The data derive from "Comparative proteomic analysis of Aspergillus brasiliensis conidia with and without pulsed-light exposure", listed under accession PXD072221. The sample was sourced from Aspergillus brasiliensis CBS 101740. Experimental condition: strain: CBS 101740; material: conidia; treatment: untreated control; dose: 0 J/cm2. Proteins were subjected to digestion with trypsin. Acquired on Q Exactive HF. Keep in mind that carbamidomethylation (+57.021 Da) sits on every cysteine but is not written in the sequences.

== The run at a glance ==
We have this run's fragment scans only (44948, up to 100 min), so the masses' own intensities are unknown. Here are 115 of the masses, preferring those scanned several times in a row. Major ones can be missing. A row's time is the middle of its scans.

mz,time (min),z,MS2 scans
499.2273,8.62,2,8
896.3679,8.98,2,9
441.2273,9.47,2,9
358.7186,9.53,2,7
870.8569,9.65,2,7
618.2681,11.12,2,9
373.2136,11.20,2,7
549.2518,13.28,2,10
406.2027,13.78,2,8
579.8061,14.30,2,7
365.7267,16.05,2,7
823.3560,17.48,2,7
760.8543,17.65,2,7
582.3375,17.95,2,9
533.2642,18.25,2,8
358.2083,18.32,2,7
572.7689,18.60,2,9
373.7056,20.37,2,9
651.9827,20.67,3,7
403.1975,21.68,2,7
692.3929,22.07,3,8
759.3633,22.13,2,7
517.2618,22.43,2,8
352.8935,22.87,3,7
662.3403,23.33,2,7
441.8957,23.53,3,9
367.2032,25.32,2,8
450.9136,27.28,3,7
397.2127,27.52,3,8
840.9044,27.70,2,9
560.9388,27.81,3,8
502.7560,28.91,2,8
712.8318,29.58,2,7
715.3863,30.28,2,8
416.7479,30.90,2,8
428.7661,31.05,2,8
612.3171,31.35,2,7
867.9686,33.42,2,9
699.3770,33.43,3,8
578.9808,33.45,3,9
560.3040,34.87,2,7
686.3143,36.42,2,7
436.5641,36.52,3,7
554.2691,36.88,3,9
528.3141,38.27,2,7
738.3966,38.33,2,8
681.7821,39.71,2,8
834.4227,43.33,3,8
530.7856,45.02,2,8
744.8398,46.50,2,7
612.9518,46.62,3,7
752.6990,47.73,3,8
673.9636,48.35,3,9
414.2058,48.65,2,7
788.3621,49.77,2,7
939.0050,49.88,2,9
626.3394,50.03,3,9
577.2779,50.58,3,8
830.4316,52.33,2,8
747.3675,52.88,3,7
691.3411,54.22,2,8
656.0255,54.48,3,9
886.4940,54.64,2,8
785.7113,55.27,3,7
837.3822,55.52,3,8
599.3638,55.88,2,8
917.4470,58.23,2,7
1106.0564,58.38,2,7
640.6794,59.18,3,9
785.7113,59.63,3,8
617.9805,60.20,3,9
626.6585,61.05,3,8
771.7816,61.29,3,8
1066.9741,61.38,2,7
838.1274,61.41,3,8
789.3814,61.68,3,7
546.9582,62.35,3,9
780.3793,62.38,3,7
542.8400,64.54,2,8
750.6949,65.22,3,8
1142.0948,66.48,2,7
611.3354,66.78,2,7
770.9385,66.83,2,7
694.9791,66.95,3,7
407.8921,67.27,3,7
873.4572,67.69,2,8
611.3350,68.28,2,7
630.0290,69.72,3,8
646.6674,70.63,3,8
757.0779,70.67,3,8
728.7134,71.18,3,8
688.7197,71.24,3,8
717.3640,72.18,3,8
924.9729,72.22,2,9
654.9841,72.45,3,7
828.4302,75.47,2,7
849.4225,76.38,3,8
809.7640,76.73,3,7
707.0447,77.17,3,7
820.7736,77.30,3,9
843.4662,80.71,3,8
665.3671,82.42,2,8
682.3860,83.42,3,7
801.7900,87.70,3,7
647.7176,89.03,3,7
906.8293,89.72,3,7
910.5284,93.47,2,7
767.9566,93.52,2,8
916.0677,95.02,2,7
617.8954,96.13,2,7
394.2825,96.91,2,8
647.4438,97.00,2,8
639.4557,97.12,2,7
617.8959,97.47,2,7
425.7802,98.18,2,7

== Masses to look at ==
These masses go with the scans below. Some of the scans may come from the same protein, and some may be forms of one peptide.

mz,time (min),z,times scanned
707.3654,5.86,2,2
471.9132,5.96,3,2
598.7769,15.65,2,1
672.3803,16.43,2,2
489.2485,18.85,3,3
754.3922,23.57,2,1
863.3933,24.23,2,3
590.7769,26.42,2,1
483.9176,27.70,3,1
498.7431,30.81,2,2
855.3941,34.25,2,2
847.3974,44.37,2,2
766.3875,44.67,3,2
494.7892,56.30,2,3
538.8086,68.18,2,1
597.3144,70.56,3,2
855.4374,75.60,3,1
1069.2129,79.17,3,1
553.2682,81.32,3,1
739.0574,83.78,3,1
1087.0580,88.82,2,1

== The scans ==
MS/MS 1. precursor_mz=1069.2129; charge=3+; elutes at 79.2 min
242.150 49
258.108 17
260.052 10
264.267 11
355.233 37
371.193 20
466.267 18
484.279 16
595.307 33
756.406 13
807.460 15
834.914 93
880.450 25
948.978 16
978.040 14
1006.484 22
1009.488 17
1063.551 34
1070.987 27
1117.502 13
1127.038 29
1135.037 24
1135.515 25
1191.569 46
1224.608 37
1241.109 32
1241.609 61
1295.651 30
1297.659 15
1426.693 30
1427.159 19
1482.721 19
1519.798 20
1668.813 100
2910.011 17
Peak assignments: b2 at 242.150, QE internal at 258.108, b3 at 355.233, LQE internal at 371.193, b4-NH3 at 466.267, LLQE internal at 484.279, b5-NH3 at 595.307, b7-NH3 at 807.460, y14^2+ at 834.914, y7 at 880.450, y16^2+ at 948.978, y17^2+ at 1006.484, y8 at 1009.488, precursor-NH3^3+ at 1063.551, y18^2+ at 1070.987, y19^2+ at 1135.037, y20^2+ at 1191.569, y10 at 1224.608, y21^2+ at 1241.109, y21^2+ 13C at 1241.609, y11 at 1295.651, y22^2+ at 1297.659, y25^2+ at 1482.721, b13-H2O at 1519.798, y14 at 1668.813
Best hit: QLLQEIVIQEDLDPFEASKETAEEFKR
Reliability: near certain, 99%

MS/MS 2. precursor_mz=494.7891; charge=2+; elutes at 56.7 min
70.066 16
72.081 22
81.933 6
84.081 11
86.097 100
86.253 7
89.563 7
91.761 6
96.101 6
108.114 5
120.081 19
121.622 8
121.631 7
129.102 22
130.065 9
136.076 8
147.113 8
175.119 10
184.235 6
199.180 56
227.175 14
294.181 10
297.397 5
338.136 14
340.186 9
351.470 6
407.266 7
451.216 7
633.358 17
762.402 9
Peak assignments: imm. P at 70.066, imm. K-NH3 at 84.081, imm. L/I at 86.097, imm. F at 120.081, y1-H2O at 129.102, y1 at 147.113, a2 at 199.180, b2 at 227.175, y2 at 294.181, IEP internal at 340.186, y3 at 407.266, y5 at 633.358, y6 at 762.402
Best hit: LIEPELFK
Reliability: near certain, 99%

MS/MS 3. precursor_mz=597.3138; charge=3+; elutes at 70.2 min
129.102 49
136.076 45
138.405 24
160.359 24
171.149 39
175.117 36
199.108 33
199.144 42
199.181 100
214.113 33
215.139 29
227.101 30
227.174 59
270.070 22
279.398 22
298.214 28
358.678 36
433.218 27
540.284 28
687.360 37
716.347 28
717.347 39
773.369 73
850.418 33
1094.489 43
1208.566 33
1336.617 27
Peak assignments: a2 at 171.149, y1 at 175.117, b2 at 199.144, b3 at 298.214, y6^2+ at 358.678, y4 at 433.218, y6 at 716.347, y7 at 773.369
Best hit: VVVVTGFSEVGPWGNSR
Reliability: very likely, 90%
Further peaks fit a co-eluting peptide: ILEPELDEYFLHDR, charge 3, m/z 596.97; its peaks: b2 at 227.174, y5 at 687.360, y6 at 850.418, y8 at 1094.489, y10 at 1336.617

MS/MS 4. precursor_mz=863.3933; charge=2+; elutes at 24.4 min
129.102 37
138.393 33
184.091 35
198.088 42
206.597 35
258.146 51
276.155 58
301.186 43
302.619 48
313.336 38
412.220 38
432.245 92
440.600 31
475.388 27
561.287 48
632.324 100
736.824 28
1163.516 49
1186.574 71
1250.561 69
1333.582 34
Peak assignments: y1-H2O at 129.102, b3-H2O at 198.088, y2-H2O at 258.146, y2 at 276.155, b5-CH4SO at 412.220, y4 at 432.245, y5 at 561.287, y6 at 632.324, y12-CH4SO at 1186.574, y12 at 1250.561
Best hit: GTGLM[+15.9949]SGNNM[+15.9949]VAEGVEK
Reliability: very likely, 90%

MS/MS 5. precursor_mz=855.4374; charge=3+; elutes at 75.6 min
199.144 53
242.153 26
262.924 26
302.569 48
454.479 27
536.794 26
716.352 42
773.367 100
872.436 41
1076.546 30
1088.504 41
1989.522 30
Peak assignments: VV internal at 199.144, y6 at 716.352, y7 at 773.367, y8 at 872.436, y10 at 1088.504
Best hit: GM[+15.9949]VNLDKVVVVTGFSEVGPWGNSR as its M+1 isotope
Reliability: toss-up, 50%
Close rivals: GM[+15.9949]VN[+0.9840]LDKVVVVTGFSEVGPWGNSR, long shot, 10%; something else, toss-up, 40%

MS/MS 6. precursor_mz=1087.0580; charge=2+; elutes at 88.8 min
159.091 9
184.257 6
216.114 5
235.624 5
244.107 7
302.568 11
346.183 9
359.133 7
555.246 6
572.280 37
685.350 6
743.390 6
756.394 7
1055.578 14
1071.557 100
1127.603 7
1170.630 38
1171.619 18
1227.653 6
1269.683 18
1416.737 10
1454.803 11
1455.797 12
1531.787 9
Peak assignments: imm. W at 159.091, GW-CO internal at 216.114, GW internal at 244.107, y3 at 346.183, GWD internal at 359.133, y5-NH3 at 555.246, y5 at 572.280, y6 at 685.350, y7 at 756.394, y10 at 1071.557, y11 at 1170.630, y12 at 1269.683, y13 at 1416.737, y14 at 1531.787
Best hit: GLGWDLDFVVPFAAIPENGR
Reliability: very likely, 90%

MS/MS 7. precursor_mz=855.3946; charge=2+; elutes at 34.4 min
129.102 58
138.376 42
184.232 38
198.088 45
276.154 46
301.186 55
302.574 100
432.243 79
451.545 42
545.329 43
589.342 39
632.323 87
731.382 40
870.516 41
Relative to scan 4, this peptide measures about 16.00 Da lighter. Recurring here: that scan's y2, y4 and y6.
Peak assignments: y1-H2O at 129.102, b3-H2O at 198.088, y2 at 276.154, y4 at 432.243, y6 at 632.323, y7 at 731.382
Best hit: GTGLM[+15.9949]SGNNMVAEGVEK
Reliability: likely, 65%
Close rivals: GTGLMSGNNM[+15.9949]VAEGVEK, long shot, 25%

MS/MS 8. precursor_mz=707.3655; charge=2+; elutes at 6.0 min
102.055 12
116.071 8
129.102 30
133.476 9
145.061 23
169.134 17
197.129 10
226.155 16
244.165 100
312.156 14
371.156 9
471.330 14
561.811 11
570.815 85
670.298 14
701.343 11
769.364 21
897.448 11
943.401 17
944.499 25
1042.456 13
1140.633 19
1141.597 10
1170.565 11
Peak assignments: imm. E at 102.055, y1-H2O at 129.102, b2 at 145.061, PV-CO internal at 169.134, PV internal at 197.129, y2-H2O at 226.155, y2 at 244.165, PVD internal at 312.156, b4 at 371.156, y4 at 471.330, y10-H2O^2+ at 561.811, y10^2+ at 570.815, b9 at 943.401, y8 at 944.499, b10 at 1042.456, y10 at 1140.633, b11 at 1170.565
Best hit: SGEPVDDKDVKPK
Reliability: near certain, 99%

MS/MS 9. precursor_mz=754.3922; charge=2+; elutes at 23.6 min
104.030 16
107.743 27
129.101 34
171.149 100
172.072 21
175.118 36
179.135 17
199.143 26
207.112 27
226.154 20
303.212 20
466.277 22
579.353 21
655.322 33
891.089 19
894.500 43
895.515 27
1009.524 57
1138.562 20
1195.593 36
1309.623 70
Peak assignments: a2 at 171.149, NG internal at 172.072, y1 at 175.118, b2 at 199.143, y2 at 303.212, y3 at 466.277, y4 at 579.353, y11^2+ at 655.322, y7 at 894.500, y8 at 1009.524, y9 at 1138.562, y10 at 1195.593, y11 at 1309.623
Best hit: VVNGEDSEVLYKR
Reliability: near certain, 99%

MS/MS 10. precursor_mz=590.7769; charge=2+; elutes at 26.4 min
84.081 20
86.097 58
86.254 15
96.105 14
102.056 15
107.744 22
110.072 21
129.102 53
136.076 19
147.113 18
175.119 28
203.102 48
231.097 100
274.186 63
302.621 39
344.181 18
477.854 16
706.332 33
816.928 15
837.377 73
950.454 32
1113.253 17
Peak assignments: imm. L/I at 86.097, imm. E at 102.056, y1 at 175.119, a2 at 203.102, b2 at 231.097, y2 at 274.186, b3 at 344.181, y6 at 706.332, y7 at 837.377, y8 at 950.454
Best hit: TEIMETSDVR
Reliability: near certain, 99%

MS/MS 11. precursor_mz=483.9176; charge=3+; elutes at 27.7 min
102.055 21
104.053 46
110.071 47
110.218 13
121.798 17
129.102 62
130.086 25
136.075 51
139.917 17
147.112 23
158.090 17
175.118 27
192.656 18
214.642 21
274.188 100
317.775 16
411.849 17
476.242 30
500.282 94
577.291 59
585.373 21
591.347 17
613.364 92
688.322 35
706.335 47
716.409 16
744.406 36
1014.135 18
Compared with scan 10, this peptide measures about 269.19 Da heavier. Shared peaks include that scan's y1, y2 and y6. Shifted by that mass: that scan's b2 to 500.282 (b4 here), b3 to 613.364 (b5 here).
Peak assignments: imm. E at 102.055, imm. M at 104.053, y1-NH3 at 158.090, y1 at 175.118, y2 at 274.188, y4 at 476.242, b4 at 500.282, y5 at 577.291, a5 at 585.373, b5 at 613.364, y6-H2O at 688.322, y6 at 706.335, a6 at 716.409, b6 at 744.406
Best hit: LRTEIMETSDVR
Reliability: near certain, 99%

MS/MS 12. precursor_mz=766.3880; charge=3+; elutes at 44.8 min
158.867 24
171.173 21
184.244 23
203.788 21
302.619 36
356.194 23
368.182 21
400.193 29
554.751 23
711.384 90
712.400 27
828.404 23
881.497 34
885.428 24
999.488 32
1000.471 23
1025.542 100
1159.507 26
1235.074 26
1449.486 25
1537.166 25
Peak assignments: y7^2+ at 356.194, b3 at 400.193, y7 at 711.384, b7 at 828.404, y9 at 881.497, b8 at 885.428, b9 at 999.488, y11 at 1025.542, b10 at 1159.507
Best hit: YVHLSEVGNCIGSGIGGTHALR
Reliability: very likely, 90%

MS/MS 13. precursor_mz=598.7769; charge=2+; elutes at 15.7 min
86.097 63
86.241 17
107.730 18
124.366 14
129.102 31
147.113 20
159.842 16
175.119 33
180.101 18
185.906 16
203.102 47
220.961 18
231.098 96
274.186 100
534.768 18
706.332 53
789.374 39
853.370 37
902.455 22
Against scan 10, this peptide measures about 16.00 Da heavier. The peaks in common include scan 10's b2, y1, y2 and y6. Shifted by that mass: that scan's y7 to 853.370.
Peak assignments: imm. L/I at 86.097, y1 at 175.119, a2 at 203.102, b2 at 231.098, y2 at 274.186, y6 at 706.332, y7-CH4SO at 789.374, y7 at 853.370, y8-CH4SO at 902.455
Best hit: TEIM[+15.9949]ETSDVR
Reliability: near certain, 99%

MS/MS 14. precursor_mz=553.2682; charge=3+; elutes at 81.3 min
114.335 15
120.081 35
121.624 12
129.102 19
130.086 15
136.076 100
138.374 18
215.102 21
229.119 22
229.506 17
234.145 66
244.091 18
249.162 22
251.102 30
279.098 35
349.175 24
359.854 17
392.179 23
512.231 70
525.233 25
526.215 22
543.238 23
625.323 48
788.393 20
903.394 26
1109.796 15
Peak assignments: y1-H2O at 129.102, y1-NH3 at 130.086, imm. Y at 136.076, DV internal at 215.102, VE internal at 229.119, y2 at 234.145, b2 at 244.091, DY-CO internal at 251.102, DY internal at 279.098, y3 at 349.175, DYI internal at 392.179, y4 at 512.231, b5-H2O at 525.233, b5-NH3 at 526.215, b5 at 543.238, y5 at 625.323, y6 at 788.393, y7 at 903.394
Best hit: QDVEALVDYIYDSK
Reliability: near certain, 99%

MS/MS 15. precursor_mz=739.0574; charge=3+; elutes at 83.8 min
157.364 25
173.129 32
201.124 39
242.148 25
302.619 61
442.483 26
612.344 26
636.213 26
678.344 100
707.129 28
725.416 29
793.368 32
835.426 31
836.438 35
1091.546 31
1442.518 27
Peak assignments: b2 at 242.148, y6 at 678.344, b6 at 725.416, y7 at 793.368
Best hit: QLLQEIVIQEDLDPFEASK
Reliability: very likely, 90%

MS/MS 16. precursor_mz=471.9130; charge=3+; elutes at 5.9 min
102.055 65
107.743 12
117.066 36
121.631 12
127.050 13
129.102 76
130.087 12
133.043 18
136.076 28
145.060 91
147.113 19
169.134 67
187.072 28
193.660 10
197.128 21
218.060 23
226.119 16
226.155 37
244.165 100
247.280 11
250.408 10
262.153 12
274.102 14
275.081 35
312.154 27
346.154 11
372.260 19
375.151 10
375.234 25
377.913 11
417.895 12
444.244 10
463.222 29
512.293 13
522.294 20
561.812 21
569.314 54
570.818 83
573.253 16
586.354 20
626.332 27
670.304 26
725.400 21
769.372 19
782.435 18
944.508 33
Same neutral mass as scan 8, in a different charge state and at about the same time. Recurring here: that scan's b2, y2, y8 and y10^2+.
Peak assignments: imm. E at 102.055, a2 at 117.066, b2-H2O at 127.050, y1-H2O at 129.102, y1-NH3 at 130.087, b2 at 145.060, y1 at 147.113, y2-H2O at 226.155, y2 at 244.165, b3 at 274.102, PVD internal at 312.154, y3 at 372.260, y9^2+ at 522.294, y10-H2O^2+ at 561.812, y10^2+ at 570.818, y5 at 586.354, y11-H2O^2+ at 626.332, PVDDKD internal at 670.304, y8 at 944.508
Best hit: SGEPVDDKDVKPK
Reliability: near certain, 99%

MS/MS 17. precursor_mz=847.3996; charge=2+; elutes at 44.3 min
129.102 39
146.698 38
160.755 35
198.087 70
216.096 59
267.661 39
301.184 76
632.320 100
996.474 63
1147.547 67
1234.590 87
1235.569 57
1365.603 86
Peak assignments: y1-H2O at 129.102, b3-H2O at 198.087, b3 at 216.096, y6 at 632.320, y13 at 1365.603
Best hit: GTGLMSGNNMVAEGVEK
Reliability: very likely, 90%

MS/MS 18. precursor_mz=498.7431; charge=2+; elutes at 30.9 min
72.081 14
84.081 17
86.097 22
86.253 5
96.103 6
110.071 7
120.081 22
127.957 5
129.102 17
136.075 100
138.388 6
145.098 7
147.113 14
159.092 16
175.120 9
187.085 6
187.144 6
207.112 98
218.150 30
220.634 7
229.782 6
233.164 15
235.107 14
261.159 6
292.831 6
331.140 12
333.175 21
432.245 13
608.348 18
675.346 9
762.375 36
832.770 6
Peak assignments: imm. V at 72.081, imm. K-NH3 at 84.081, y1-H2O at 129.102, imm. Y at 136.075, y1 at 147.113, imm. W at 159.092, a2 at 207.112, y2 at 218.150, b2 at 235.107, SGW internal at 331.140, y3 at 333.175, y4 at 432.245, y6 at 675.346, y7 at 762.375
Best hit: AYSGWVDAK
Reliability: near certain, 99%

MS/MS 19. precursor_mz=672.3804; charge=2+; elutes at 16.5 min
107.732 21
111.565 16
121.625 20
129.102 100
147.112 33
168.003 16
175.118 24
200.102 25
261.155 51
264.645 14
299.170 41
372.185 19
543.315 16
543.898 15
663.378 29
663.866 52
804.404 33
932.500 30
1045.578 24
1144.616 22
Peak assignments: y1-H2O at 129.102, y1 at 147.112, b2 at 200.102, y2 at 261.155, b3 at 299.170, y3-H2O at 372.185, precursor-H2O^2+ at 663.378, precursor-NH3^2+ at 663.866, y7 at 804.404, y8 at 932.500, y9 at 1045.578
Best hit: QAVIKETAIENK
Reliability: near certain, 99%

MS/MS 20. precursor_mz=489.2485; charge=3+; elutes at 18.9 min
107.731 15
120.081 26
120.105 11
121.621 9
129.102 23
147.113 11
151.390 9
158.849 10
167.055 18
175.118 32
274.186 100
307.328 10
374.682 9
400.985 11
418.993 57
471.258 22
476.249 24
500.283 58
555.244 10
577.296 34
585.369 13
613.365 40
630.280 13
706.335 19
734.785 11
Compared with scan 11, this peptide measures about 15.99 Da heavier. Shared peaks include scan 11's b4, b5, y1, y2, y4, y5 and y6.
Peak assignments: y1 at 175.118, y2 at 274.186, y4 at 476.249, b4 at 500.283, y5 at 577.296, a5 at 585.369, b5 at 613.365, y6 at 706.335
Best hit: LRTEIM[+15.9949]ETSDVR
Reliability: near certain, 99%

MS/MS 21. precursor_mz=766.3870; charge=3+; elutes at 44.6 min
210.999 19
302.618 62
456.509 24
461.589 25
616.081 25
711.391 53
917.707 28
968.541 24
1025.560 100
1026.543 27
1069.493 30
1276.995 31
Peak assignments: y7 at 711.391, y10 at 968.541, y11 at 1025.560
Best hit: YVHLSEVGNCIGSGIGGTHALR
Reliability: toss-up, 60%
Close rivals: something else, toss-up, 40%

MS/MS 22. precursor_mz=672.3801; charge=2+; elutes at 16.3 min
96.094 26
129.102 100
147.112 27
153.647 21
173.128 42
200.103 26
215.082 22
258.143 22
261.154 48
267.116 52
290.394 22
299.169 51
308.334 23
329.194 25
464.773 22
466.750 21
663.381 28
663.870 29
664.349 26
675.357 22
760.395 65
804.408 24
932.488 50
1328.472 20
The same precursor as scan 19 and at about the same time. Recurring here: scan 19's b2, b3, y1, y2, y7 and y8.
Peak assignments: y1-H2O at 129.102, y1 at 147.112, b2 at 200.103, KE internal at 258.143, y2 at 261.154, b3 at 299.169, y8^2+ at 466.750, precursor-H2O^2+ at 663.381, precursor-NH3^2+ at 663.870, y6 at 675.357, y7 at 804.408, y8 at 932.488
Best hit: QAVIKETAIENK
Reliability: near certain, 99%

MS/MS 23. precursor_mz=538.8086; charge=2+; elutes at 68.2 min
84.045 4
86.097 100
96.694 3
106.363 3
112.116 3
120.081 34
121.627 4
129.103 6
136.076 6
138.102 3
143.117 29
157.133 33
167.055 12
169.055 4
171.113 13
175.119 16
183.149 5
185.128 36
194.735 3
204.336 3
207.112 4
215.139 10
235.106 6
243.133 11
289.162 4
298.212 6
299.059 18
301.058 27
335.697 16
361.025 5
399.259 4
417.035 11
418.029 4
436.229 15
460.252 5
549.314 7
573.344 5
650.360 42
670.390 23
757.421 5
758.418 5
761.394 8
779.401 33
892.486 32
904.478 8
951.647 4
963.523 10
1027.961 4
Peak assignments: imm. E-H2O at 84.045, imm. L/I at 86.097, imm. F at 120.081, a2 at 157.133, y1 at 175.119, b2 at 185.128, TL internal at 215.139, LE internal at 243.133, y2 at 289.162, b3 at 298.212, y3 at 436.229, y4 at 549.314, y5 at 650.360, y6-H2O at 761.394, y6 at 779.401, y7 at 892.486, y8 at 963.523
Best hit: LALETLFNR
Reliability: near certain, 99%

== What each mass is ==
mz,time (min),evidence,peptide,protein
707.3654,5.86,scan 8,SGEPVDDKDVKPK,Fatty acid synthase subunit alpha (A0A1L9UUG5)
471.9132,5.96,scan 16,SGEPVDDKDVKPK,Fatty acid synthase subunit alpha (A0A1L9UUG5)
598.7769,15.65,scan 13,TEIM[+15.9949]ETSDVR,Fatty acid synthase subunit alpha (A0A1L9UUG5)
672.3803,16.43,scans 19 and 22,QAVIKETAIENK,Fatty acid synthase subunit alpha (A0A1L9UUG5)
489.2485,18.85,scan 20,LRTEIM[+15.9949]ETSDVR,Fatty acid synthase subunit alpha (A0A1L9UUG5)
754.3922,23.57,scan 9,VVNGEDSEVLYKR,Fatty acid synthase subunit alpha (A0A1L9UUG5)
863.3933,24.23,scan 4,GTGLM[+15.9949]SGNNM[+15.9949]VAEGVEK,Fatty acid synthase subunit alpha (A0A1L9UUG5)
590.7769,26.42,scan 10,TEIMETSDVR,Fatty acid synthase subunit alpha (A0A1L9UUG5)
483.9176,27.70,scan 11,LRTEIMETSDVR,Fatty acid synthase subunit alpha (A0A1L9UUG5)
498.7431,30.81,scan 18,AYSGWVDAK,Fatty acid synthase subunit alpha (A0A1L9UUG5)
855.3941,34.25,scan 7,GTGLM[+15.9949]SGNNMVAEGVEK (site uncertain),Fatty acid synthase subunit alpha (A0A1L9UUG5)
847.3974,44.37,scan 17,GTGLMSGNNMVAEGVEK,Fatty acid synthase subunit alpha (A0A1L9UUG5)
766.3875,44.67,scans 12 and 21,YVHLSEVGNCIGSGIGGTHALR,Fatty acid synthase subunit alpha (A0A1L9UUG5)
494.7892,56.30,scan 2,LIEPELFK,Fatty acid synthase subunit alpha (A0A1L9UUG5)
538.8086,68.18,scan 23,LALETLFNR,Fatty acid synthase subunit alpha (A0A1L9UUG5)
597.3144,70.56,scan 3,VVVVTGFSEVGPWGNSR,Fatty acid synthase subunit alpha (A0A1L9UUG5)
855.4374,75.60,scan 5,GM[+15.9949]VNLDKVVVVTGFSEVGPWGNSR as its M+1 isotope (uncertain),"Fatty acid synthase subunit alpha (A0A1L9UUG5), if the peptide is right"
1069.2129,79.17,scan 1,QLLQEIVIQEDLDPFEASKETAEEFKR,Fatty acid synthase subunit alpha (A0A1L9UUG5)
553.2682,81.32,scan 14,QDVEALVDYIYDSK,Fatty acid synthase subunit alpha (A0A1L9UUG5)
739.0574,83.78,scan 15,QLLQEIVIQEDLDPFEASK,Fatty acid synthase subunit alpha (A0A1L9UUG5)
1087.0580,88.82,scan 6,GLGWDLDFVVPFAAIPENGR,Fatty acid synthase subunit alpha (A0A1L9UUG5)

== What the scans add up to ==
- Scans 1, 2, 3, 4, 6, 7, 8, 9, 10, 11, 12, 13, 14, 15, 16, 17, 18, 19, 20, 22 and 23: 15 peptides of Fatty acid synthase subunit alpha (ASPBRDRAFT_205359, A0A1L9UUG5). These scans cover residues 720-733, 735-754, 819-827, 849-865, 918-954, 993-1009, 1046-1067, 1080-1087, 1095-1121 and 1212-1233 of its 1862 residues. Scans 5 and 21 may belong here too.